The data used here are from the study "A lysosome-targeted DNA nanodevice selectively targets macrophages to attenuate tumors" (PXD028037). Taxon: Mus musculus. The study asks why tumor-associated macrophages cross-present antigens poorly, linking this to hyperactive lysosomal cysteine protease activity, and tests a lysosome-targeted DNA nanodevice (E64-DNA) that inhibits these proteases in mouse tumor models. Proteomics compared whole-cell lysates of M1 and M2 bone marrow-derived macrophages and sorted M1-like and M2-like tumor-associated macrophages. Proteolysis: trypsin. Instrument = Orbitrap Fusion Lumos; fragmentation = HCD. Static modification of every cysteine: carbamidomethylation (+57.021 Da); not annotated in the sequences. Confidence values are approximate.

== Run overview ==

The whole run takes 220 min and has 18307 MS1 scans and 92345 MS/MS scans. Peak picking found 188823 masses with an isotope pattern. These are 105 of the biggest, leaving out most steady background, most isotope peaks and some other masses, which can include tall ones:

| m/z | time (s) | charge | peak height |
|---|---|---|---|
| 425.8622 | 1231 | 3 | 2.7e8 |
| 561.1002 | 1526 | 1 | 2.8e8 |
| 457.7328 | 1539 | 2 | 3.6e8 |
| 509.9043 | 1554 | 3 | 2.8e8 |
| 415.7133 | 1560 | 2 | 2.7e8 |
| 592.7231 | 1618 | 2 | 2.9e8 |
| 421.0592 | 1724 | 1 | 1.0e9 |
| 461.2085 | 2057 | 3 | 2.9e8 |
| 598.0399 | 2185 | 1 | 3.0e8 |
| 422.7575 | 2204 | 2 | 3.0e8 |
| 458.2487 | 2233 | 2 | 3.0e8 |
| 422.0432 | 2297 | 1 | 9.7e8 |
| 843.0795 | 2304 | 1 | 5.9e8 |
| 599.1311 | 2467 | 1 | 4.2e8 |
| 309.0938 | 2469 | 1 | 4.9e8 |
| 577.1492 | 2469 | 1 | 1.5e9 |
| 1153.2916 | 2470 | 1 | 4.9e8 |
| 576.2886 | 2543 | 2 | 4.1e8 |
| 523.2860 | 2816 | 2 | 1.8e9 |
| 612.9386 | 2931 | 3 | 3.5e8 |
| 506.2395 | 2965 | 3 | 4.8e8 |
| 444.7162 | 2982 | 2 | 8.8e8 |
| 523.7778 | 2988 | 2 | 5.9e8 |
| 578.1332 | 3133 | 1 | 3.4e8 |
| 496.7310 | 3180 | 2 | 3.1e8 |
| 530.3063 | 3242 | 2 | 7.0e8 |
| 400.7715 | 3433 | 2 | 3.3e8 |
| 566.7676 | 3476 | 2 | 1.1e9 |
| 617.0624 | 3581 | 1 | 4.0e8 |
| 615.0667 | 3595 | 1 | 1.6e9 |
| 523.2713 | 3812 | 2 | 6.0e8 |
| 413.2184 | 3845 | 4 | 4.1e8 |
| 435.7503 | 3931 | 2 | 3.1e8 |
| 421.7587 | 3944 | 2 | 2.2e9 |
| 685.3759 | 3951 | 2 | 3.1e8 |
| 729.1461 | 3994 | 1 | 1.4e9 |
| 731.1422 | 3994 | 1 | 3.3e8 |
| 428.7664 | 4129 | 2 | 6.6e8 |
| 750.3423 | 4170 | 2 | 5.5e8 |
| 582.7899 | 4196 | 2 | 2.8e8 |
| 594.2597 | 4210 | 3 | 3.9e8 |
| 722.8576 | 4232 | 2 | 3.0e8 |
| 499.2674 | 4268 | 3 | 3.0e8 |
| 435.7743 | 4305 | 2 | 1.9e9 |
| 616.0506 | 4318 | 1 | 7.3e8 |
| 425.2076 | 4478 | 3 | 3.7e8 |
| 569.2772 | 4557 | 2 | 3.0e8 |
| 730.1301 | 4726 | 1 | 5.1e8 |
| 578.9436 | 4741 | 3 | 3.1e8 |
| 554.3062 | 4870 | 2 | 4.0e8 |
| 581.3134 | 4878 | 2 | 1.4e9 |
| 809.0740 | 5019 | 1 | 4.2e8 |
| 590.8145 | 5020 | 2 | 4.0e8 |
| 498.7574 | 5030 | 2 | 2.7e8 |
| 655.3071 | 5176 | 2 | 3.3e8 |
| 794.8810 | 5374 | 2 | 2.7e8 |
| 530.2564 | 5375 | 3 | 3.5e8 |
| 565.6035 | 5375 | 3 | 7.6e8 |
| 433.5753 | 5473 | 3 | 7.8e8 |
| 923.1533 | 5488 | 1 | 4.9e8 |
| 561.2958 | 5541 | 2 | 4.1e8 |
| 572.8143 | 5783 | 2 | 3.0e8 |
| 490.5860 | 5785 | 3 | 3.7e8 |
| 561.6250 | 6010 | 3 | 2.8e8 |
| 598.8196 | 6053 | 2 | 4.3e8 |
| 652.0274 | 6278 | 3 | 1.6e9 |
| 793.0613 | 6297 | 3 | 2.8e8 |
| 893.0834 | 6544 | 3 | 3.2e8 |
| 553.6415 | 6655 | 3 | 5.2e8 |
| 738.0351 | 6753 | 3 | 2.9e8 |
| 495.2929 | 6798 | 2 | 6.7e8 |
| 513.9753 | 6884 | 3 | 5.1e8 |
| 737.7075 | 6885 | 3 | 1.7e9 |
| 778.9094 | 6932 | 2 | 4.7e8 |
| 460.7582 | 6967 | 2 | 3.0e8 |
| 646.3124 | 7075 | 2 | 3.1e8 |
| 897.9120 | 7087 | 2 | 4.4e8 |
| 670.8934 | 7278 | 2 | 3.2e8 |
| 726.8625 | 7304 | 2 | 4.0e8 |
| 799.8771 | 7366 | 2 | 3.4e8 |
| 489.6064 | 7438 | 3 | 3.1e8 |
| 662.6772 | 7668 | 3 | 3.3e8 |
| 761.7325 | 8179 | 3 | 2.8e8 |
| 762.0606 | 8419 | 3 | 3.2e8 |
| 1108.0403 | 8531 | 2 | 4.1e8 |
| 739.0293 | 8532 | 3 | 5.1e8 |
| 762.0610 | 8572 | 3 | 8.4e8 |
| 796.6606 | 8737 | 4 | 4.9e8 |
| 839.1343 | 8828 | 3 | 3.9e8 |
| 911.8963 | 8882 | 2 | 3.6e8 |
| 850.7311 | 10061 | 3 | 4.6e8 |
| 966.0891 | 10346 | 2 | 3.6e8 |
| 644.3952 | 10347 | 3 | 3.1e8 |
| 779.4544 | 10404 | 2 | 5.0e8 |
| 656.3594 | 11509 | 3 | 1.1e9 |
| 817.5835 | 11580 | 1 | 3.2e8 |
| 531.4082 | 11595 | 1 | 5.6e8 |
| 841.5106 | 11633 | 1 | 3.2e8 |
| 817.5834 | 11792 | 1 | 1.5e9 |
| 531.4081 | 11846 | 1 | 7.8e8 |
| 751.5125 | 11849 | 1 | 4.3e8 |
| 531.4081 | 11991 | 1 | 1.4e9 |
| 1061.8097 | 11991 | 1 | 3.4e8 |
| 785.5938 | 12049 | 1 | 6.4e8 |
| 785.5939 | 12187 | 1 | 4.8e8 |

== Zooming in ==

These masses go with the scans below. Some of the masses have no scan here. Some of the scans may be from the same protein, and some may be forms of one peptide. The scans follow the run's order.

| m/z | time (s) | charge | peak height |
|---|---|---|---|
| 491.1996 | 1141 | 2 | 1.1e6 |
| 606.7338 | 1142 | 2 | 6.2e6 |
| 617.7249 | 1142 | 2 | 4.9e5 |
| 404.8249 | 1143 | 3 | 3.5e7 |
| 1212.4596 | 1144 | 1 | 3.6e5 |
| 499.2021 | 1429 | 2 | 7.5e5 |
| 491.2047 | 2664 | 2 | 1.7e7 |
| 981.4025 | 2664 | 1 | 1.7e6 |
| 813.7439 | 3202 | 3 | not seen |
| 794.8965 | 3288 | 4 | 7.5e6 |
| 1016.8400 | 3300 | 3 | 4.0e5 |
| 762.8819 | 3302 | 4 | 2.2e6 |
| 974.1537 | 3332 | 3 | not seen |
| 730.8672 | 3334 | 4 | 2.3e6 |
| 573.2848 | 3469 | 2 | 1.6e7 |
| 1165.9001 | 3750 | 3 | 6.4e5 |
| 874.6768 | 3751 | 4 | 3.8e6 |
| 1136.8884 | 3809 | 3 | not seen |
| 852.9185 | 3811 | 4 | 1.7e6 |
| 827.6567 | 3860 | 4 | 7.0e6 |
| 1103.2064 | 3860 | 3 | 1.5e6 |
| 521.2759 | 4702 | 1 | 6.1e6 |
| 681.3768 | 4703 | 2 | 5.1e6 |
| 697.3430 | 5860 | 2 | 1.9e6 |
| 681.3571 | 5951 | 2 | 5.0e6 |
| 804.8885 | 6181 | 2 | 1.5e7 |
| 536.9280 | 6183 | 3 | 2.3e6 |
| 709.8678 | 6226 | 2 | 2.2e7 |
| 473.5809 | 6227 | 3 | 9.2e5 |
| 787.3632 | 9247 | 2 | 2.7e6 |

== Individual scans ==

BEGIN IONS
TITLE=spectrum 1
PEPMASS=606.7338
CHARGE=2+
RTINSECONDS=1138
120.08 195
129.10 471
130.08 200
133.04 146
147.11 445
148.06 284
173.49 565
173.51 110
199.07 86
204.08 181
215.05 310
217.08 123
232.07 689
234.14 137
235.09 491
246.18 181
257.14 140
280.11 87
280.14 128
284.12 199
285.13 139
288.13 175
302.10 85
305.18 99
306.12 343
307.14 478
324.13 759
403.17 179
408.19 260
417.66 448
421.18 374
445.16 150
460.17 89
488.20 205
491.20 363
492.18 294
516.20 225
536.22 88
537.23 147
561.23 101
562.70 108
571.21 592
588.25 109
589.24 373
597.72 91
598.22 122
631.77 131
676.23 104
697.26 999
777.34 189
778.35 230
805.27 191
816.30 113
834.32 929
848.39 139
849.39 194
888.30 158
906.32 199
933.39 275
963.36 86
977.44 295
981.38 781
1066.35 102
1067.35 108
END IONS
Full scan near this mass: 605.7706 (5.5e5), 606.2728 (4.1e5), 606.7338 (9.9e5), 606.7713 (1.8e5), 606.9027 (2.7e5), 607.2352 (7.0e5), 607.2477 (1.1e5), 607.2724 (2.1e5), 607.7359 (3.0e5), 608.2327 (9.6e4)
Ion assignments: 120.08 -> imm. F; 129.10 -> y1-H2O+; 130.08 -> y1-NH3+; 133.04 -> imm. C(cam); 147.11 -> y1+; 204.08 -> a2+; 232.07 -> b2+; 257.14 -> internal FH-CO; 285.13 -> internal FH; 307.14 -> y2+; 408.19 -> y3+; 417.66 -> y6++; 445.16 -> internal CFH; 488.20 -> a4+; 491.20 -> y7++; 516.20 -> b4+; 537.23 -> y4+; 562.70 -> y8-NH3++; 571.21 -> y8++; 597.72 -> p-H2O++; 598.22 -> p-H2O++ iso1; 676.23 -> b5+; 697.26 -> y5+; 805.27 -> b6+; 816.30 -> y6-H2O+; 834.32 -> y6+; 888.30 -> b7-H2O+; 906.32 -> b7+; 963.36 -> y7-H2O+; 981.38 -> y7+; 1066.35 -> b8+
Ranking:
1. ACFHCETCK, 0.99
From: LIM and SH3 domain protein 1 (Lasp1, Q61792)

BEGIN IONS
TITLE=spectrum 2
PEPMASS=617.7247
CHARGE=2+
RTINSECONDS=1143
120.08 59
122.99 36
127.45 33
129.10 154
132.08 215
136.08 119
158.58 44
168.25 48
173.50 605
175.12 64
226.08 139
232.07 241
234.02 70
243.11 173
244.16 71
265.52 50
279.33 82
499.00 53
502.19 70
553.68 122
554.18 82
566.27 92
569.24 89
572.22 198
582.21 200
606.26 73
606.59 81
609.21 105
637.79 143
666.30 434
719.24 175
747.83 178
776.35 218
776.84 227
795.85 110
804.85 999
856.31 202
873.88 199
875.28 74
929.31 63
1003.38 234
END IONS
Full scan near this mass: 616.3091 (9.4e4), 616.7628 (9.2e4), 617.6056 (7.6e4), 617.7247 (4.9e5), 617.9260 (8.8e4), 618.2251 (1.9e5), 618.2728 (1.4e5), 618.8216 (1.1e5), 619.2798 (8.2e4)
Against scan 1, this peptide measures about 21.98 Da heavier. Shared peaks include scan 1's b2+. Shifted by that mass, divided by the ion's charge: that scan's y5+ to 719.24, y6+ to 856.31, y7+ to 1003.38, y7++ to 502.19, y8++ to 582.21.
Ion assignments: 120.08 -> imm. F; 129.10 -> y1-H2O+; 232.07 -> b2+; 502.19 -> y7++; 582.21 -> y8++; 609.21 -> p-NH3++; 719.24 -> y5+; 856.31 -> y6+; 1003.38 -> y7+
Ranking:
1. ACFHCETCK with a sodium ion in place of a proton (+21.982 Da); the site is not settled, 0.90
From: LIM and SH3 domain protein 1 (Lasp1, Q61792)

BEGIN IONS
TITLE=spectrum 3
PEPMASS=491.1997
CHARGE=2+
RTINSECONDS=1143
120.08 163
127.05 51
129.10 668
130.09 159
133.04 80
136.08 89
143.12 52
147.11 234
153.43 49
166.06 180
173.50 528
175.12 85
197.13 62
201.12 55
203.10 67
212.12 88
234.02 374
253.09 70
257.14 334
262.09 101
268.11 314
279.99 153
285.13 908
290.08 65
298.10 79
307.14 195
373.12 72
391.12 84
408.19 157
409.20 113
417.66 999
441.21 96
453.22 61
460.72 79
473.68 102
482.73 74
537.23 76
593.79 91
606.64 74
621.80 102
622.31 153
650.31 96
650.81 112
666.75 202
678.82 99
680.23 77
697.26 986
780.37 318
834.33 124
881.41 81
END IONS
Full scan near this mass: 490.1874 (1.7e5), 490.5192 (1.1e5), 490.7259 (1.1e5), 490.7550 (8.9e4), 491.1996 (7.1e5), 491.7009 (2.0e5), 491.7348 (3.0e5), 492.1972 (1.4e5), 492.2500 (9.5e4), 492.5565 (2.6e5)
Relative to scan 1, this peptide measures about 231.07 Da lighter. The two peak together, so the shorter may have broken off the longer in the ion source. Recurring here: that scan's y1+, y2+, y3+, y4+, y5+, y6+ and y6++. Moved by the same mass: scan 1's b4+ to 285.13 (b2+ here).
Ion assignments: 120.08 -> imm. F; 129.10 -> y1-H2O+; 130.09 -> y1-NH3+; 133.04 -> imm. C(cam); 147.11 -> y1+; 257.14 -> a2+; 262.09 -> internal TC; 285.13 -> b2+; 298.10 -> internal HC; 307.14 -> y2+; 408.19 -> y3+; 417.66 -> y6++; 537.23 -> y4+; 680.23 -> y5-NH3+; 697.26 -> y5+; 834.33 -> y6+
Ranking:
1. FHCETCK, 0.99
From: LIM and SH3 domain protein 1 (Lasp1, Q61792)

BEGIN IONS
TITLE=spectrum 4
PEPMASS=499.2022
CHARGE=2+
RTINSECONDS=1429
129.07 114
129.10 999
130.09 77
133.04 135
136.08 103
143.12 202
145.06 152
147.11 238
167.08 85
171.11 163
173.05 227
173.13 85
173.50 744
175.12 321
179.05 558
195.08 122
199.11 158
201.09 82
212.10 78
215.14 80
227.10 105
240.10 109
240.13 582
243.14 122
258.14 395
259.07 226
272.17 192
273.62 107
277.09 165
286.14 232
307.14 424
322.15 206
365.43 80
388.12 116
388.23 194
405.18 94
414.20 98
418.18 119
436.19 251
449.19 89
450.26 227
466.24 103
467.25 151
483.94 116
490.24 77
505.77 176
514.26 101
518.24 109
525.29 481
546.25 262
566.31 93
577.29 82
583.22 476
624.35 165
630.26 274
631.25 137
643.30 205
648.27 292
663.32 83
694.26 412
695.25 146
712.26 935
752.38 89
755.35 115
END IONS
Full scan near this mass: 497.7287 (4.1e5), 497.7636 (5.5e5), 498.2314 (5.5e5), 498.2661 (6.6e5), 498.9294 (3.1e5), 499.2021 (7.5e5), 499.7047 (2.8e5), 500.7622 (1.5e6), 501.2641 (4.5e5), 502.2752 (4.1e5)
Ion assignments: 133.04 -> imm. C(cam); 145.06 -> a2+; 173.05 -> b2+; 179.05 -> y1+; 258.14 -> a3+; 286.14 -> b3+; 307.14 -> y2+; 405.18 -> internal M[Oxidation]EK; 418.18 -> y3-H2O+; 436.19 -> y3+; 583.22 -> y4+; 648.27 -> y5-CH4SO+; 694.26 -> y5-H2O+; 712.26 -> y5+; 755.35 -> b7-CH4SO+
Ranking:
1. DGLEM[Oxidation]EKC, 0.99
From: Translationally-controlled tumor protein (Tpt1, P63028)

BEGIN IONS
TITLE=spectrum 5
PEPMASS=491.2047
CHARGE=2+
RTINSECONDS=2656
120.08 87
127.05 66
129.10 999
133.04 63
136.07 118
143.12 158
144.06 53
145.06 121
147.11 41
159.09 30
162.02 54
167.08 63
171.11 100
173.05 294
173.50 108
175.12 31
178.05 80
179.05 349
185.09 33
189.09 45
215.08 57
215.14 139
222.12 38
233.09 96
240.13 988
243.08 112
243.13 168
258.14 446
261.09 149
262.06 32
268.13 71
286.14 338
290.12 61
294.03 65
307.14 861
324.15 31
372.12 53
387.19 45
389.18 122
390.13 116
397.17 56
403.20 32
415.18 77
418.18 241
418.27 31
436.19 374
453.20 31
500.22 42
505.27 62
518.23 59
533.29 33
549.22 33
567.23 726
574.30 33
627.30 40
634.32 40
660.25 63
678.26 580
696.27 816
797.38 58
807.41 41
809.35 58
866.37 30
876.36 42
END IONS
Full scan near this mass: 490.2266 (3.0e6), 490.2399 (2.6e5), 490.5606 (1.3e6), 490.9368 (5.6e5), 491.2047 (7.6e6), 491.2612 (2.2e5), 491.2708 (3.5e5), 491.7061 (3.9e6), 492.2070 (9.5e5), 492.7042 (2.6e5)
Against scan 4, this peptide measures about 16.00 Da lighter. Shared peaks include scan 4's b2+, b3+, y1+, y2+ and y3+. Moved by the same mass: that scan's y4+ to 567.23, y5+ to 696.27.
Ion assignments: 133.04 -> imm. C(cam); 143.12 -> internal GL-CO; 145.06 -> a2+; 171.11 -> internal GL; 173.05 -> b2+; 179.05 -> y1+; 215.14 -> internal LE-CO; 233.09 -> internal EM-CO; 243.08 -> internal EM-H2O; 243.13 -> internal LE; 258.14 -> a3+; 261.09 -> internal EM; 268.13 -> b3-H2O+; 286.14 -> b3+; 290.12 -> y2-NH3+; 307.14 -> y2+; 372.12 -> internal EME-H2O; 387.19 -> a4+; 389.18 -> internal MEK; 390.13 -> internal EME; 397.17 -> b4-H2O+; 415.18 -> b4+; 418.18 -> y3-H2O+; 436.19 -> y3+; 518.23 -> internal EMEK; 549.22 -> y4-H2O+; 567.23 -> y4+; 678.26 -> y5-H2O+; 696.27 -> y5+; 809.35 -> y6+; 866.37 -> y7+
Ranking:
1. DGLEMEKC, 0.99
From: Translationally-controlled tumor protein (Tpt1, P63028)

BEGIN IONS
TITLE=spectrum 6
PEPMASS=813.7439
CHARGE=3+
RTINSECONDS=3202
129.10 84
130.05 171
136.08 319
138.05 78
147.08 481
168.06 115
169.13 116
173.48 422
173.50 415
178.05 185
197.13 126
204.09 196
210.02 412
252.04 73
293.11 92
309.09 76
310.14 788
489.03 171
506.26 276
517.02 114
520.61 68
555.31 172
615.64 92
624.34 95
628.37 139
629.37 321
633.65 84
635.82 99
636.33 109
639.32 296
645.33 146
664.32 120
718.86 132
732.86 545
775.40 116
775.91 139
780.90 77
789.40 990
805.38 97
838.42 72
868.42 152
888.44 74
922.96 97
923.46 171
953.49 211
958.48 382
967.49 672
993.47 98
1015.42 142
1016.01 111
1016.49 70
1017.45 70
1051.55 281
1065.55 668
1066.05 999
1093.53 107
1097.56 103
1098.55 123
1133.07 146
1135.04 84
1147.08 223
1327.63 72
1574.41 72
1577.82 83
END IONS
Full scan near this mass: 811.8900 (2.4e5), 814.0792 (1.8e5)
Ion assignments: 130.05 -> y1-NH3+; 136.08 -> imm. Y; 147.08 -> y1+; 169.13 -> internal PV-CO; 197.13 -> internal PV; 293.11 -> y2-NH3+; 310.14 -> y2+; 506.26 -> y4+; 664.32 -> y6+; 732.86 -> b12++; 780.90 -> b13-NH3++; 789.40 -> b13++; 868.42 -> b7+; 888.44 -> b15++; 922.96 -> b16-H2O++; 923.46 -> b16-NH3++; 958.48 -> y9-NH3+; 967.49 -> b17++; 1016.01 -> b18++; 1065.55 -> b19++; 1066.05 -> b19++ iso1; 1093.53 -> b9+; 1133.07 -> y20-H2O++; 1147.08 -> b20++; 1327.63 -> b11+; 1577.82 -> b13+
Ranking:
1. RPTEQQQPQPHHIPTSAPVYQ, 0.99
From: LIM and SH3 domain protein 1 (Lasp1, Q61792)

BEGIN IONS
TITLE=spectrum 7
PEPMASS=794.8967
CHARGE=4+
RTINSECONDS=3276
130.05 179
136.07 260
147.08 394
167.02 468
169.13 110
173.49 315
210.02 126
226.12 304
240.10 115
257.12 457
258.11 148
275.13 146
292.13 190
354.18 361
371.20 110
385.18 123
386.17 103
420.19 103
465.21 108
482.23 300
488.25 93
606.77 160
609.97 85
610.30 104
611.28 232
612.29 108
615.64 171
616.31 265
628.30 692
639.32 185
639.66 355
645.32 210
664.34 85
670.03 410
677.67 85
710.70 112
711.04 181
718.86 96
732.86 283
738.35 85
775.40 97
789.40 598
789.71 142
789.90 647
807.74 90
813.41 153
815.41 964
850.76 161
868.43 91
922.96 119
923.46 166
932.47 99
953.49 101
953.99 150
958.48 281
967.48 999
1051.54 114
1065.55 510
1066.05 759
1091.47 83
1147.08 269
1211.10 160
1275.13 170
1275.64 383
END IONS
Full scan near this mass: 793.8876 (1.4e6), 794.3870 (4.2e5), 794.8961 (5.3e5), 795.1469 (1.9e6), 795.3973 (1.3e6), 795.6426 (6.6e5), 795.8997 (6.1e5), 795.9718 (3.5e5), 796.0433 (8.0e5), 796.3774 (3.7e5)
Compared with scan 6, this peptide measures about 737.35 Da heavier. Recurring here: that scan's b7+, b12++, b13++, b17++, b19++, b20++ and y1+.
Ion assignments: 130.05 -> y1-NH3+; 136.07 -> imm. Y; 147.08 -> y1+; 226.12 -> internal QP; 257.12 -> y2-H2O+; 258.11 -> y2-NH3+; 275.13 -> y2+; 292.13 -> internal YQ; 354.18 -> internal QQP; 385.18 -> y3-H2O+; 386.17 -> y3-NH3+; 420.19 -> internal YQQ; 482.23 -> internal QQQP; 488.25 -> internal PVYQ; 611.28 -> y5-NH3+; 616.31 -> internal PVYQQ; 628.30 -> y5+; 645.32 -> b17+++; 664.34 -> b11++; 677.67 -> b18+++; 710.70 -> b19+++; 711.04 -> b19+++ iso1; 732.86 -> b12++; 789.40 -> b13++; 789.90 -> b13++ iso1; 807.74 -> b21+++; 868.43 -> b7+; 922.96 -> b16-H2O++; 923.46 -> b16-NH3++; 958.48 -> b17-H2O++; 967.48 -> b17++; 1065.55 -> b19++; 1066.05 -> b19++ iso1; 1147.08 -> b20++; 1211.10 -> b21++; 1275.13 -> b22++; 1275.64 -> b22++ iso1
Ranking:
1. RPTEQQQPQPHHIPTSAPVYQQPQQQQ, 0.90
From: LIM and SH3 domain protein 1 (Lasp1, Q61792)

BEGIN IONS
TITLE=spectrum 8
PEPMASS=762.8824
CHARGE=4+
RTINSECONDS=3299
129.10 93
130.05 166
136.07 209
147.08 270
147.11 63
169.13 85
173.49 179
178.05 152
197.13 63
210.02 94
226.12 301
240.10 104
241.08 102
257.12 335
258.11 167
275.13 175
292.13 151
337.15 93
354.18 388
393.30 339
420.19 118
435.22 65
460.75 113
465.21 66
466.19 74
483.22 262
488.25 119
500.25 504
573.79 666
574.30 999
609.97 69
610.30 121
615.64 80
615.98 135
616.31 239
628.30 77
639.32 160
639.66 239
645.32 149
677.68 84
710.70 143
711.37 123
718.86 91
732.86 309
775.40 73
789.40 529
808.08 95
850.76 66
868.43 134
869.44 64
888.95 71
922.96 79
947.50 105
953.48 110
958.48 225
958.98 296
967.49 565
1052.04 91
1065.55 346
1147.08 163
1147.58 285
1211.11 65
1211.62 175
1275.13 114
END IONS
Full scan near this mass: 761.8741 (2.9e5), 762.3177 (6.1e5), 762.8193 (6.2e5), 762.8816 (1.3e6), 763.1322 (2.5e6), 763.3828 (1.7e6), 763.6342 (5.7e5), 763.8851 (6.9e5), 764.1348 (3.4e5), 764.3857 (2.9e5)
Relative to scan 7, this peptide measures about 128.06 Da lighter. Recurring here: scan 7's b18+++, b19++, b19+++, b20++, b21++, b22++, y1+ and y2+. Shifted by that mass: scan 7's y5+ to 500.25 (y4+ here).
Ion assignments: 130.05 -> y1-NH3+; 136.07 -> imm. Y; 147.08 -> y1+; 169.13 -> internal PV-CO; 197.13 -> internal PV; 226.12 -> internal QP; 257.12 -> y2-H2O+; 258.11 -> y2-NH3+; 275.13 -> y2+; 292.13 -> internal YQ; 354.18 -> internal QQP; 420.19 -> internal YQQ; 483.22 -> y4-NH3+; 488.25 -> internal PVYQ; 500.25 -> y4+; 616.31 -> internal PVYQQ; 628.30 -> y5+; 645.32 -> b17+++; 677.68 -> b18+++; 710.70 -> b19+++; 732.86 -> b12++; 789.40 -> b13++; 868.43 -> b7+; 922.96 -> b16-H2O++; 958.48 -> b17-H2O++; 958.98 -> b17-H2O++ iso1; 967.49 -> b17++; 1065.55 -> b19++; 1147.08 -> b20++; 1147.58 -> b20++ iso1; 1211.11 -> b21++; 1211.62 -> b21++ iso1; 1275.13 -> b22++
Ranking:
1. RPTEQQQPQPHHIPTSAPVYQQPQQQ, 0.90
From: LIM and SH3 domain protein 1 (Lasp1, Q61792)

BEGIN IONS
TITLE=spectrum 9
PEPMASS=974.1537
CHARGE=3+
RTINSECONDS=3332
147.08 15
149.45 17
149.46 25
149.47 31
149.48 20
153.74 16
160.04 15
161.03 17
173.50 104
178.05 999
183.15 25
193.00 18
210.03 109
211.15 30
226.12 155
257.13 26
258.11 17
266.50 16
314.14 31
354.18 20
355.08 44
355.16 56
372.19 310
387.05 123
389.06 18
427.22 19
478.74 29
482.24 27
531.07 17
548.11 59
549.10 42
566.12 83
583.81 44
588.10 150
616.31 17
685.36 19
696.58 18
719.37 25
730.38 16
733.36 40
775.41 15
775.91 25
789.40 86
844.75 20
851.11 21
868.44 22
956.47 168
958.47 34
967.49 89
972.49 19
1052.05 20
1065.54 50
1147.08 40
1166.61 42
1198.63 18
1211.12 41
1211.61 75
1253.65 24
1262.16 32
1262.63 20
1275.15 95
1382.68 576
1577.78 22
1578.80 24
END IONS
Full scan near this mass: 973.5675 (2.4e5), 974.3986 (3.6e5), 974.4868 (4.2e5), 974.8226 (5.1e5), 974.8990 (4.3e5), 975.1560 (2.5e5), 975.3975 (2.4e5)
Against scan 8, the neutral mass is about 128.06 Da lighter. Shared peaks include that scan's b7+, b13++, b17++, b19++, b20++, b21++, b22++ and y1+. Shifted by that mass: that scan's y4+ to 372.19 (y3+ here).
Ion assignments: 147.08 -> y1+; 257.13 -> y2-H2O+; 258.11 -> y2-NH3+; 355.16 -> y3-NH3+; 372.19 -> y3+; 482.24 -> y4-H2O+; 789.40 -> b13++; 868.44 -> b7+; 958.47 -> b17-H2O++; 967.49 -> b17++; 1065.54 -> b19++; 1147.08 -> b20++; 1211.12 -> b21++; 1275.15 -> b22++; 1382.68 -> y24++; 1577.78 -> b13+
Ranking:
1. RPTEQQQPQPHHIPTSAPVYQQPQQ, 0.90
From: LIM and SH3 domain protein 1 (Lasp1, Q61792)

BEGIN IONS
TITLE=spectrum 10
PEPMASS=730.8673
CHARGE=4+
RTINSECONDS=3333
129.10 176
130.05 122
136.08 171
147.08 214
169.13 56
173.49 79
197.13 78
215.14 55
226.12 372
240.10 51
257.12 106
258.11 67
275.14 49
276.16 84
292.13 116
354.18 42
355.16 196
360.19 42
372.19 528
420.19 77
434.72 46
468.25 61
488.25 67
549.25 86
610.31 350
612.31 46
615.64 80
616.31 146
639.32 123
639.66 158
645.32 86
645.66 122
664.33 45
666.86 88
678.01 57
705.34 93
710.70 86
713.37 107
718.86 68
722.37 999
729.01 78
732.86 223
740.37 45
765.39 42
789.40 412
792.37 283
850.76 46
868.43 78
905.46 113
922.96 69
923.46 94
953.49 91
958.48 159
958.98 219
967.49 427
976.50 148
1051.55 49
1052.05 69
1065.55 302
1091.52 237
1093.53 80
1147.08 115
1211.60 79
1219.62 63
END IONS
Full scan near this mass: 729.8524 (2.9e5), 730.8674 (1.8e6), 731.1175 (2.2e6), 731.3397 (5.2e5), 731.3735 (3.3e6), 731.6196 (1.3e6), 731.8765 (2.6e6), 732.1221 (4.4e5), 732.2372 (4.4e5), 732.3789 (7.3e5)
Same neutral mass as scan 9, in a different charge state and at about the same time. The peaks in common include that scan's b7+, b13++, b17++, b19++, b20++, y1+ and y3+.
Ion assignments: 130.05 -> y1-NH3+; 136.08 -> imm. Y; 147.08 -> y1+; 169.13 -> internal PV-CO; 197.13 -> internal PV; 226.12 -> internal QP; 257.12 -> y2-H2O+; 258.11 -> y2-NH3+; 275.14 -> y2+; 292.13 -> internal YQ; 354.18 -> y3-H2O+; 355.16 -> y3-NH3+; 360.19 -> internal PVY; 372.19 -> y3+; 420.19 -> internal YQQ; 434.72 -> b7++; 488.25 -> internal PVYQ; 612.31 -> b5+; 616.31 -> internal PVYQQ; 645.32 -> b17+++; 645.66 -> b17+++ iso1; 664.33 -> b11++; 710.70 -> b19+++; 732.86 -> b12++; 740.37 -> b6+; 789.40 -> b13++; 868.43 -> b7+; 905.46 -> y16-H2O++; 922.96 -> b16-H2O++; 923.46 -> b16-H2O++ iso1; 958.48 -> b17-H2O++; 958.98 -> b17-H2O++ iso1; 967.49 -> b17++; 1065.55 -> b19++; 1093.53 -> b9+; 1147.08 -> b20++
Ranking:
1. RPTEQQQPQPHHIPTSAPVYQQPQQ, 0.99
From: LIM and SH3 domain protein 1 (Lasp1, Q61792)

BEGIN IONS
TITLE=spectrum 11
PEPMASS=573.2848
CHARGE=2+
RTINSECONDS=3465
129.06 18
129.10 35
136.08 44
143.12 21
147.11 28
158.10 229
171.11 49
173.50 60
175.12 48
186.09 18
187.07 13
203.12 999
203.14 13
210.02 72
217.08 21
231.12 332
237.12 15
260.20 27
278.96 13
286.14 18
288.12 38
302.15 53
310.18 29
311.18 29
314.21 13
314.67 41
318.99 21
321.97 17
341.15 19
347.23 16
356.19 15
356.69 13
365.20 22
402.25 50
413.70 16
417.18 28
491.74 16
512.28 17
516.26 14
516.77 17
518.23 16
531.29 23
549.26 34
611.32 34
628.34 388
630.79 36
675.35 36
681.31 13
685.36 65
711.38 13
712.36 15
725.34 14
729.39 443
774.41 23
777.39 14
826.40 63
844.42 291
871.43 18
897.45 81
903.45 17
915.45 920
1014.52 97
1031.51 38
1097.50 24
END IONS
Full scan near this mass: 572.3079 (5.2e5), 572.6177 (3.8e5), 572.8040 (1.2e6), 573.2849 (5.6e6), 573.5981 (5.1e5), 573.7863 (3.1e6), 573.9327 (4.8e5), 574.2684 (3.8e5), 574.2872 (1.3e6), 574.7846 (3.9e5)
Ion assignments: 143.12 -> internal VA-CO; 171.11 -> internal VA; 175.12 -> y1+; 187.07 -> internal AD; 203.12 -> a2+; 217.08 -> internal DT; 231.12 -> b2+; 286.14 -> internal VAD; 288.12 -> internal ADT; 302.15 -> b3+; 314.67 -> y5++; 341.15 -> internal PEN; 356.19 -> y6-H2O++; 365.20 -> y6++; 402.25 -> y3+; 417.18 -> b4+; 518.23 -> b5+; 531.29 -> y4+; 611.32 -> y5-NH3+; 628.34 -> y5+; 711.38 -> y6-H2O+; 712.36 -> y6-NH3+; 729.39 -> y6+; 844.42 -> y7+; 897.45 -> y8-H2O+; 915.45 -> y8+; 1014.52 -> y9+
Ranking:
1. MVADTPENLR, 0.99
From: LIM and SH3 domain protein 1 (Lasp1, Q61792)

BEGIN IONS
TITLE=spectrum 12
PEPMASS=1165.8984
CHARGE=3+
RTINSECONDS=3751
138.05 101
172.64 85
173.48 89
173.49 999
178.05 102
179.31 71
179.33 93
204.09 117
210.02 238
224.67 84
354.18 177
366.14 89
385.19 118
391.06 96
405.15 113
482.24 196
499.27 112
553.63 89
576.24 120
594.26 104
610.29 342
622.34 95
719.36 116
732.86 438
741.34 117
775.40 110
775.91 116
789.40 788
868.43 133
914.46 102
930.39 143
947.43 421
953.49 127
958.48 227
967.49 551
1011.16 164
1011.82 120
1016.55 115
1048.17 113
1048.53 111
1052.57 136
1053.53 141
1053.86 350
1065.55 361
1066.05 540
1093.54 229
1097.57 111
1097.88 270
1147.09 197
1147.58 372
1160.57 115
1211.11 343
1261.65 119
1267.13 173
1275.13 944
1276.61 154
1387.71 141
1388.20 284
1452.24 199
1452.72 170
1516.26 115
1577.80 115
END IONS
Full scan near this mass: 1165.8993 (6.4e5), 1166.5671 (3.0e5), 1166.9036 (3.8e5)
Against scan 7, this peptide measures about 319.12 Da heavier. Shared peaks include scan 7's b7+, b12++, b13++, b17++, b19++, b20++, b21++ and b22++. Shifted by that mass: that scan's y2+ to 594.26 (y5+ here), y5+ to 947.43 (y8+ here).
Ion assignments: 354.18 -> internal QQP; 482.24 -> internal QQQP; 576.24 -> y5-H2O+; 594.26 -> y5+; 610.29 -> internal PQQQQ; 732.86 -> b12++; 741.34 -> internal PQQQQM; 789.40 -> b13++; 868.43 -> b7+; 930.39 -> y8-NH3+; 947.43 -> y8+; 958.48 -> b17-H2O++; 967.49 -> b17++; 1065.55 -> b19++; 1066.05 -> b19++ iso1; 1093.54 -> b9+; 1147.09 -> b20++; 1211.11 -> b21++; 1275.13 -> b22++; 1387.71 -> b24++; 1388.20 -> b24++ iso1; 1577.80 -> b13+
Ranking:
1. RPTEQQQPQPHHIPTSAPVYQQPQQQQMTS, 0.90
From: LIM and SH3 domain protein 1 (Lasp1, Q61792)

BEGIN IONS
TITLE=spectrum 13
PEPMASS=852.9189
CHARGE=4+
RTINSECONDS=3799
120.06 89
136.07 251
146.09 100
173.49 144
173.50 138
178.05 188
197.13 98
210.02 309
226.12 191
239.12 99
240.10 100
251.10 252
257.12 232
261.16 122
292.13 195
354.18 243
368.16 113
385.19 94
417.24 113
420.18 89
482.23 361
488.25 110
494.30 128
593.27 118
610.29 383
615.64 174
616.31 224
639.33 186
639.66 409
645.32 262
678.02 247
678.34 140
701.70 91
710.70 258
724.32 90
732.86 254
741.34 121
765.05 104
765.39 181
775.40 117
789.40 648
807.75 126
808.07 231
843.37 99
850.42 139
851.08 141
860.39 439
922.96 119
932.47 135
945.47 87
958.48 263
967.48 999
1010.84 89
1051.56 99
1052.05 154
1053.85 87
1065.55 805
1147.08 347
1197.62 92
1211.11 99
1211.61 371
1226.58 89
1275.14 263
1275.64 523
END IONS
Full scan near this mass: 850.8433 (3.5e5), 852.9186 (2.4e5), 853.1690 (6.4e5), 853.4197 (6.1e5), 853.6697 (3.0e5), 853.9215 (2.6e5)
Against scan 12, this peptide measures about 87.03 Da lighter. Shared peaks include that scan's b12++, b13++, b17++, b19++, b20++, b21++ and b22++. Shifted by that mass: that scan's y8+ to 860.39 (y7+ here).
Ion assignments: 120.06 -> y1+; 136.07 -> imm. Y; 197.13 -> internal PV; 226.12 -> internal QP; 251.10 -> y2+; 257.12 -> internal QQ; 292.13 -> internal YQ; 354.18 -> internal QQP; 385.19 -> internal QQQ; 420.18 -> internal YQQ; 482.23 -> internal QQQP; 488.25 -> internal PVYQ; 610.29 -> internal PQQQQ; 616.31 -> internal PVYQQ; 645.32 -> b17+++; 710.70 -> b19+++; 732.86 -> b12++; 765.05 -> b20+++; 765.39 -> b20+++ iso1; 789.40 -> b13++; 843.37 -> y7-NH3+; 850.42 -> b22+++; 860.39 -> y7+; 922.96 -> b16-H2O++; 958.48 -> b17-H2O++; 967.48 -> b17++; 1010.84 -> b26+++; 1065.55 -> b19++; 1147.08 -> b20++; 1211.11 -> b21++; 1275.14 -> b22++; 1275.64 -> b22++ iso1
Ranking:
1. RPTEQQQPQPHHIPTSAPVYQQPQQQQMT, 0.90
From: LIM and SH3 domain protein 1 (Lasp1, Q61792)

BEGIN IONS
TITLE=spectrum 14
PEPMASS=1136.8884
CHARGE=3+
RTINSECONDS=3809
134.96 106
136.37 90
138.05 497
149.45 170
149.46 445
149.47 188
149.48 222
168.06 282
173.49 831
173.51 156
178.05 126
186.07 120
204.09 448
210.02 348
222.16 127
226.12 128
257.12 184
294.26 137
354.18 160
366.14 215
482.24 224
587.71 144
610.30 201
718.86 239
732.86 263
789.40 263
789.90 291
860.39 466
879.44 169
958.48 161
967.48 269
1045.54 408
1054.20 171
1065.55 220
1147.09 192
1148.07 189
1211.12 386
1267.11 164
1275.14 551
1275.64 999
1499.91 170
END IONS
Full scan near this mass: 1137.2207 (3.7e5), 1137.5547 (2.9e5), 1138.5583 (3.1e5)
Same neutral mass as scan 13, at another charge and at about the same time. Shared peaks include that scan's b12++, b13++, b17++, b19++, b20++, b21++, b22++ and y7+.
Ion assignments: 354.18 -> internal QQP; 482.24 -> internal QQQP; 610.30 -> internal PQQQQ; 732.86 -> b12++; 789.40 -> b13++; 789.90 -> b13++ iso1; 860.39 -> y7+; 879.44 -> b15-H2O++; 958.48 -> b17-H2O++; 967.48 -> b17++; 1065.55 -> b19++; 1147.09 -> b20++; 1211.12 -> b21++; 1275.14 -> b22++; 1275.64 -> b22++ iso1
Ranking:
1. RPTEQQQPQPHHIPTSAPVYQQPQQQQMT, 0.90
From: LIM and SH3 domain protein 1 (Lasp1, Q61792)

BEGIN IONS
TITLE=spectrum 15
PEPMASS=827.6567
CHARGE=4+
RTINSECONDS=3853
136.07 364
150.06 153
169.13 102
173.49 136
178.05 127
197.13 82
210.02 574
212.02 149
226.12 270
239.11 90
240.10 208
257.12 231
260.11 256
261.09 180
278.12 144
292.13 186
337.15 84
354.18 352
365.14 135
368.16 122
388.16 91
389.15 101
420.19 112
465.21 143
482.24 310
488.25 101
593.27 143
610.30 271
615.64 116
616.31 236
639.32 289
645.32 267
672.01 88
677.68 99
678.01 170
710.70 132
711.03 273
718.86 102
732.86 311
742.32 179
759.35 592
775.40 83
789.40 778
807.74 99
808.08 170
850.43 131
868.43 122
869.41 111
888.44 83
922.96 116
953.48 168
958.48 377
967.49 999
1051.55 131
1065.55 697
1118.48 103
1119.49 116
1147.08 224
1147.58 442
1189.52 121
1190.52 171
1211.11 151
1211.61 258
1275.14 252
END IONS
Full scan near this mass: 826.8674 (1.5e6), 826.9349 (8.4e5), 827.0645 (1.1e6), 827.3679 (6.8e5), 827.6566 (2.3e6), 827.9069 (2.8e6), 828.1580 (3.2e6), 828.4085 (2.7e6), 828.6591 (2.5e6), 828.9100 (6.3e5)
Compared with scan 14, this peptide measures about 101.05 Da lighter. Recurring here: that scan's b12++, b13++, b17++, b19++, b20++, b21++ and b22++. Shifted by that mass: that scan's y7+ to 759.35 (y6+ here).
Ion assignments: 136.07 -> imm. Y; 150.06 -> y1+; 169.13 -> internal PV-CO; 197.13 -> internal PV; 226.12 -> internal QP; 257.12 -> internal QQ; 260.11 -> y2-H2O+; 261.09 -> y2-NH3+; 278.12 -> y2+; 292.13 -> internal YQ; 354.18 -> internal QQP; 388.16 -> y3-H2O+; 389.15 -> y3-NH3+; 420.19 -> internal YQQ; 482.24 -> internal QQQP; 488.25 -> internal PVYQ; 610.30 -> internal PQQQQ; 616.31 -> internal PVYQQ; 645.32 -> b17+++; 677.68 -> b18+++; 678.01 -> b18+++ iso1; 710.70 -> b19+++; 711.03 -> b19+++ iso1; 732.86 -> b12++; 742.32 -> y6-NH3+; 759.35 -> y6+; 789.40 -> b13++; 807.74 -> b21+++; 808.08 -> b21+++ iso1; 850.43 -> b22+++; 868.43 -> b7+; 922.96 -> b16-H2O++; 958.48 -> b17-H2O++; 967.49 -> b17++; 1065.55 -> b19++; 1147.08 -> b20++; 1147.58 -> b20++ iso1; 1211.11 -> b21++; 1211.61 -> b21++ iso1; 1275.14 -> b22++
Ranking:
1. RPTEQQQPQPHHIPTSAPVYQQPQQQQM, 0.90
From: LIM and SH3 domain protein 1 (Lasp1, Q61792)

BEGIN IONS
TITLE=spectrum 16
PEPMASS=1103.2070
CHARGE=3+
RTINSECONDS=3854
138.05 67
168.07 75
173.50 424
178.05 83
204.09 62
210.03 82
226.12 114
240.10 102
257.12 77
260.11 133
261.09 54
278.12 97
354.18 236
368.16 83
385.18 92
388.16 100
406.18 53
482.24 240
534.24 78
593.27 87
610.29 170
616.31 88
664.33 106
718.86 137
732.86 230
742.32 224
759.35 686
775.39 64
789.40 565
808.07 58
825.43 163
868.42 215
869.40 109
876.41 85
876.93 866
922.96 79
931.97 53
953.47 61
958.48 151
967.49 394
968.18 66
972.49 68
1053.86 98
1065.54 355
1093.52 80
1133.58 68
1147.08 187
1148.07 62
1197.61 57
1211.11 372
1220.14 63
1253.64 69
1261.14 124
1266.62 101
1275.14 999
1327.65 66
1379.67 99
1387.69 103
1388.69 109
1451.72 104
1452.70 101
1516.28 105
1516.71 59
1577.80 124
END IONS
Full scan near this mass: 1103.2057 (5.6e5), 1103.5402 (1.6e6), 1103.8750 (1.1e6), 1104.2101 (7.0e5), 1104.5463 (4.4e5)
The same neutral mass as scan 15, at another charge and at about the same time. Shared peaks include scan 15's b13++, b17++, b19++, b20++, b21++, b22++, y2+ and y6+.
Ion assignments: 226.12 -> internal QP; 257.12 -> internal QQ; 260.11 -> y2-H2O+; 261.09 -> y2-NH3+; 278.12 -> y2+; 354.18 -> internal QQP; 385.18 -> internal QQQ; 388.16 -> y3-H2O+; 406.18 -> y3+; 482.24 -> internal QQQP; 534.24 -> y4+; 610.29 -> internal PQQQQ; 616.31 -> internal PVYQQ; 664.33 -> b11++; 732.86 -> b12++; 742.32 -> y6-NH3+; 759.35 -> y6+; 789.40 -> b13++; 868.42 -> b7+; 922.96 -> b16-H2O++; 931.97 -> b16++; 958.48 -> b17-H2O++; 967.49 -> b17++; 1065.54 -> b19++; 1147.08 -> b20++; 1211.11 -> b21++; 1266.62 -> b22-NH3++; 1275.14 -> b22++; 1327.65 -> b11+; 1387.69 -> b24++; 1451.72 -> b25++; 1577.80 -> b13+
Ranking:
1. RPTEQQQPQPHHIPTSAPVYQQPQQQQM, 0.99
From: LIM and SH3 domain protein 1 (Lasp1, Q61792)

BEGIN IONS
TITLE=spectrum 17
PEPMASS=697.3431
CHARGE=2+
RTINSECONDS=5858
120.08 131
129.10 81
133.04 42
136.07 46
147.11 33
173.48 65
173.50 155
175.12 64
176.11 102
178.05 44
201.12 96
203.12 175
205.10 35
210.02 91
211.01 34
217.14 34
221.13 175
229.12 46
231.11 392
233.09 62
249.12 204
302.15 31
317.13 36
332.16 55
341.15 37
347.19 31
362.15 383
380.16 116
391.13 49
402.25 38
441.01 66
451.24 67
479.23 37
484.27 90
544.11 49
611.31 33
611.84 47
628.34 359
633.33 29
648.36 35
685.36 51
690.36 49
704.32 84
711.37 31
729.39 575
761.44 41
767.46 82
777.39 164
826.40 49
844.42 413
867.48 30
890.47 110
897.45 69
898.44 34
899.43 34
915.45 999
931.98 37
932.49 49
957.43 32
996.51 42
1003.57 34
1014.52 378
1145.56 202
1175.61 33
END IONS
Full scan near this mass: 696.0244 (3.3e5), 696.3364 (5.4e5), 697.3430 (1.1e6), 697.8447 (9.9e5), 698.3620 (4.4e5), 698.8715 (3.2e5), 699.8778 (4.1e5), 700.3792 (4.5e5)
Compared with scan 11, the neutral mass is about 248.12 Da heavier. Recurring here: that scan's y1+, y3+, y5+, y6+, y7+, y8+ and y9+. Moved by the same mass: that scan's b2+ to 479.23 (b4+ here).
Ion assignments: 120.08 -> imm. F; 175.12 -> y1+; 221.13 -> a2+; 231.11 -> b2-H2O+; 233.09 -> internal TM; 249.12 -> b2+; 302.15 -> internal MVA; 332.16 -> internal TMV; 341.15 -> internal PEN; 362.15 -> b3-H2O+; 380.16 -> b3+; 402.25 -> y3+; 451.24 -> a4+; 479.23 -> b4+; 611.31 -> y5-NH3+; 628.34 -> y5+; 729.39 -> y6+; 826.40 -> y7-H2O+; 844.42 -> y7+; 897.45 -> y8-H2O+; 915.45 -> y8+; 996.51 -> y9-H2O+; 1014.52 -> y9+; 1145.56 -> y10+
Ranking:
1. FTMVADTPENLR, 0.99
From: LIM and SH3 domain protein 1 (Lasp1, Q61792)

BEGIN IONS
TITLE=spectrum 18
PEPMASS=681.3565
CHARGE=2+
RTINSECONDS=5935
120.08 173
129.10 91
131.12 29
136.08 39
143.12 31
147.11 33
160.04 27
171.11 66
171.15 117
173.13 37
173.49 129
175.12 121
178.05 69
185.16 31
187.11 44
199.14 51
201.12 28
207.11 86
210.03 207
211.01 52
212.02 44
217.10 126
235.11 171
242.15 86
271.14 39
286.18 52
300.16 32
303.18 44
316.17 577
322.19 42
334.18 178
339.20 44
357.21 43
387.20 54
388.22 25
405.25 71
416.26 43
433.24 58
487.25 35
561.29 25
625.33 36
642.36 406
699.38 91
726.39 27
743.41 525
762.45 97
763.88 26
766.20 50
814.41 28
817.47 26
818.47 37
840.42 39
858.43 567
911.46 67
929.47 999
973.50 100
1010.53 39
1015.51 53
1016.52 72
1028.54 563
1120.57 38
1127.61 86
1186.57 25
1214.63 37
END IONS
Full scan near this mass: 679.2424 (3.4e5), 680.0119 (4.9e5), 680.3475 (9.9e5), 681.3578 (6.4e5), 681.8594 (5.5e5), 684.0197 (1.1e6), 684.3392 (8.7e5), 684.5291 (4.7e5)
Ion assignments: 120.08 -> imm. F; 143.12 -> internal VA-CO; 171.11 -> internal VA; 171.15 -> internal VV-CO; 175.12 -> y1+; 187.11 -> internal SV; 199.14 -> internal VV; 207.11 -> a2+; 217.10 -> b2-H2O+; 235.11 -> b2+; 242.15 -> internal LQ; 286.18 -> internal SVV; 303.18 -> y2+; 316.17 -> b3-H2O+; 334.18 -> b3+; 357.21 -> internal SVVA; 405.25 -> a4+; 416.26 -> y3+; 433.24 -> b4+; 625.33 -> y5-NH3+; 642.36 -> y5+; 726.39 -> y6-NH3+; 743.41 -> y6+; 840.42 -> y7-H2O+; 858.43 -> y7+; 911.46 -> y8-H2O+; 929.47 -> y8+; 1010.53 -> y9-H2O+; 1028.54 -> y9+; 1127.61 -> y10+; 1214.63 -> y11+
Ranking:
1. FSVVADTPELQR, 0.99
From: LIM and SH3 domain protein 1 (Lasp1, Q61792)

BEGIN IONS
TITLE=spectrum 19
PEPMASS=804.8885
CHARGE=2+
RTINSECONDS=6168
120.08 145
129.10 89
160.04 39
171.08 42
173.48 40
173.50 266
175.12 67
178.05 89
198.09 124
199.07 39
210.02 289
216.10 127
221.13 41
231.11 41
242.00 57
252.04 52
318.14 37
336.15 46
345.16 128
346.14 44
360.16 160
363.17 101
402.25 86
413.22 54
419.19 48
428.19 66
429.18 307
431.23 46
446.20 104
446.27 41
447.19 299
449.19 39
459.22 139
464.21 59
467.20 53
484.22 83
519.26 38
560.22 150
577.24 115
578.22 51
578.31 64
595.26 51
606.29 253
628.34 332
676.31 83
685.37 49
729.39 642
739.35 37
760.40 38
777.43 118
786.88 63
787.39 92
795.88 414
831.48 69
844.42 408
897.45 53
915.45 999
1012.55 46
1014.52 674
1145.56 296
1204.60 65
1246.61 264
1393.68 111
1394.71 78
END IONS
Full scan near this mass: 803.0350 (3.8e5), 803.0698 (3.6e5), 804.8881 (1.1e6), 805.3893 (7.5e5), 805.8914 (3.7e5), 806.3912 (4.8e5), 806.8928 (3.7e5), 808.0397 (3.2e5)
Against scan 17, this peptide measures about 215.09 Da heavier. Shared peaks include that scan's y1+, y3+, y5+, y6+, y7+, y8+, y9+ and y10+. Shifted by that mass: scan 17's b2+ to 464.21 (b4+ here), b3+ to 595.26 (b5+ here).
Ion assignments: 120.08 -> imm. F; 175.12 -> y1+; 198.09 -> b2-H2O+; 199.07 -> b2-NH3+; 216.10 -> b2+; 318.14 -> internal SFT-H2O; 336.15 -> internal SFT; 345.16 -> b3-H2O+; 346.14 -> b3-NH3+; 363.17 -> b3+; 402.25 -> y3+; 446.20 -> b4-H2O+; 447.19 -> b4-NH3+; 464.21 -> b4+; 467.20 -> internal SFTM; 577.24 -> b5-H2O+; 595.26 -> b5+; 628.34 -> y5+; 676.31 -> b6-H2O+; 729.39 -> y6+; 795.88 -> p-H2O++; 844.42 -> y7+; 897.45 -> y8-H2O+; 915.45 -> y8+; 1014.52 -> y9+; 1145.56 -> y10+; 1246.61 -> y11+; 1393.68 -> y12+
Ranking:
1. QSFTMVADTPENLR, 0.99
From: LIM and SH3 domain protein 1 (Lasp1, Q61792)

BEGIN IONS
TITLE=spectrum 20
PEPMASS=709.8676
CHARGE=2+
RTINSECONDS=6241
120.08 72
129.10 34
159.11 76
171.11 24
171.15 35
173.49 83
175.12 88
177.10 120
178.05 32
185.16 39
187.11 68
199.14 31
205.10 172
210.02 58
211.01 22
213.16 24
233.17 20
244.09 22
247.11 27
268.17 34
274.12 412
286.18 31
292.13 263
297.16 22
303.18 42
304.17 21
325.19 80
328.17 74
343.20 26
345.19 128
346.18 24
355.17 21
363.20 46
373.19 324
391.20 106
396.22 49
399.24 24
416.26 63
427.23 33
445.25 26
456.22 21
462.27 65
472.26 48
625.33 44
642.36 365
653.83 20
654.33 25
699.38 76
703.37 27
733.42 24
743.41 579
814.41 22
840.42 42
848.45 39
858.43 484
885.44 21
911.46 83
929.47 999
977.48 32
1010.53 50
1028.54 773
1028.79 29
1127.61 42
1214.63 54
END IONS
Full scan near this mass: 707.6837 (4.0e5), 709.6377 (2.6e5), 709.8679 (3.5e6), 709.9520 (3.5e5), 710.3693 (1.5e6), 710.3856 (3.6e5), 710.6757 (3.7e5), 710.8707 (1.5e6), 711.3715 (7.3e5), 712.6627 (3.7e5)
Relative to scan 18, the neutral mass is about 57.02 Da heavier. The peaks in common include that scan's y3+, y5+, y6+, y7+, y8+, y9+, y10+ and y11+. Moved by the same mass: that scan's b2+ to 292.13 (b3+ here), b3+ to 391.20 (b4+ here).
Ion assignments: 120.08 -> imm. F; 159.11 -> internal SV-CO; 171.11 -> internal VA; 171.15 -> internal VV-CO; 175.12 -> y1+; 177.10 -> a2+; 187.11 -> internal SV; 199.14 -> internal VV; 205.10 -> b2+; 268.17 -> internal SVV-H2O; 274.12 -> b3-H2O+; 286.18 -> internal SVV; 292.13 -> b3+; 303.18 -> y2+; 363.20 -> y6-H2O++; 373.19 -> b4-H2O+; 391.20 -> b4+; 399.24 -> y3-NH3+; 416.26 -> y3+; 472.26 -> b5-H2O+; 625.33 -> y5-NH3+; 642.36 -> y5+; 743.41 -> y6+; 840.42 -> y7-H2O+; 858.43 -> y7+; 911.46 -> y8-H2O+; 929.47 -> y8+; 1010.53 -> y9-H2O+; 1028.54 -> y9+; 1127.61 -> y10+; 1214.63 -> y11+
Ranking:
1. GFSVVADTPELQR, 0.99
From: LIM and SH3 domain protein 1 (Lasp1, Q61792)

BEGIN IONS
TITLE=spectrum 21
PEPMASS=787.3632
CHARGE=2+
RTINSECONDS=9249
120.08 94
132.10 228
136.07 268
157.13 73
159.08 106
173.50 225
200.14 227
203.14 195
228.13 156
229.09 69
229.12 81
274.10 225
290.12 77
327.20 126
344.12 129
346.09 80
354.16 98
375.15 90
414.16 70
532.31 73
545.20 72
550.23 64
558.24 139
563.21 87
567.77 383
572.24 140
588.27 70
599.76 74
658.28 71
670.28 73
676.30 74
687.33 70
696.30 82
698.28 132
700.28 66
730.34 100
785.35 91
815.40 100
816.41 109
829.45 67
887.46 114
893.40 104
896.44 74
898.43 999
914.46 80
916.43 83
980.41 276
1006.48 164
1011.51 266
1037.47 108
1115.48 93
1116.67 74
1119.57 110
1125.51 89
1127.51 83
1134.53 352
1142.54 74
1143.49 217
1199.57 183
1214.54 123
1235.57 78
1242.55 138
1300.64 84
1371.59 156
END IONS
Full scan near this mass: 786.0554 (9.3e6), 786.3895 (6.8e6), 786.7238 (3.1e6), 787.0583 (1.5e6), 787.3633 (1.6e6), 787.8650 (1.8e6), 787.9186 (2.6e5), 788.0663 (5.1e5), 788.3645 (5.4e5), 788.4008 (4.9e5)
Ion assignments: -
Ranking: not identified

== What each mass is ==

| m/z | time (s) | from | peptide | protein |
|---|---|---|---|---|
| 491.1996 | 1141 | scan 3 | FHCETCK | Lasp1 |
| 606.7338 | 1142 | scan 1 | ACFHCETCK | Lasp1 |
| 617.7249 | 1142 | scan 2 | ACFHCETCK plus a sodium ion in place of a proton (+21.982 Da), site not determined | Lasp1 |
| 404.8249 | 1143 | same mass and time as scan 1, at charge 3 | ACFHCETCK | Lasp1 |
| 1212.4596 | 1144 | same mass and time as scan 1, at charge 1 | ACFHCETCK | Lasp1 |
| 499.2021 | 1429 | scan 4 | DGLEM[Oxidation]EKC | Tpt1 |
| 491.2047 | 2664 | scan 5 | DGLEMEKC | Tpt1 |
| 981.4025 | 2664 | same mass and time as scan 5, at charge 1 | DGLEMEKC | Tpt1 |
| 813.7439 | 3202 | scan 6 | RPTEQQQPQPHHIPTSAPVYQ | Lasp1 |
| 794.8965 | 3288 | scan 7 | RPTEQQQPQPHHIPTSAPVYQQPQQQQ | Lasp1 |
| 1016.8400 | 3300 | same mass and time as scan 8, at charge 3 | RPTEQQQPQPHHIPTSAPVYQQPQQQ | Lasp1 |
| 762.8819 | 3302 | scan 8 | RPTEQQQPQPHHIPTSAPVYQQPQQQ | Lasp1 |
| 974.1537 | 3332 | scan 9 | RPTEQQQPQPHHIPTSAPVYQQPQQ | Lasp1 |
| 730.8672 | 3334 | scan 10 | RPTEQQQPQPHHIPTSAPVYQQPQQ | Lasp1 |
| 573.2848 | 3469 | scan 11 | MVADTPENLR | Lasp1 |
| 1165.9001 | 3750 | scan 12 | RPTEQQQPQPHHIPTSAPVYQQPQQQQMTS | Lasp1 |
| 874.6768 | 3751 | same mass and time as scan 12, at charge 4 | RPTEQQQPQPHHIPTSAPVYQQPQQQQMTS | Lasp1 |
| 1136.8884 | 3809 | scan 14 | RPTEQQQPQPHHIPTSAPVYQQPQQQQMT | Lasp1 |
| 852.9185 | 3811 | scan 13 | RPTEQQQPQPHHIPTSAPVYQQPQQQQMT | Lasp1 |
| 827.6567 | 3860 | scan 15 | RPTEQQQPQPHHIPTSAPVYQQPQQQQM | Lasp1 |
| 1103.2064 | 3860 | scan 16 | RPTEQQQPQPHHIPTSAPVYQQPQQQQM | Lasp1 |
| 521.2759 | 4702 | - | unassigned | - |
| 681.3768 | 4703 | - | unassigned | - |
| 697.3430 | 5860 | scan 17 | FTMVADTPENLR | Lasp1 |
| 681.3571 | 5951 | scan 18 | FSVVADTPELQR | Lasp1 |
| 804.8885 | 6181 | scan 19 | QSFTMVADTPENLR | Lasp1 |
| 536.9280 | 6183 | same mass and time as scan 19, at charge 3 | QSFTMVADTPENLR | Lasp1 |
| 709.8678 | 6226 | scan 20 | GFSVVADTPELQR | Lasp1 |
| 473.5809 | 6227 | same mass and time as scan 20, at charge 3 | GFSVVADTPELQR | Lasp1 |
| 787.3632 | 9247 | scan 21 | unassigned | - |

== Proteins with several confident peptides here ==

- Scans 1, 2, 3, 6, 7, 8, 9, 10, 11, 12, 13, 14, 15, 16, 17, 18, 19 and 20: 14 peptides of LIM and SH3 domain protein 1 (Lasp1, Q61792). These scans cover residues 28-36, 60-73, 97-109 and 154-183 of its 263 residues.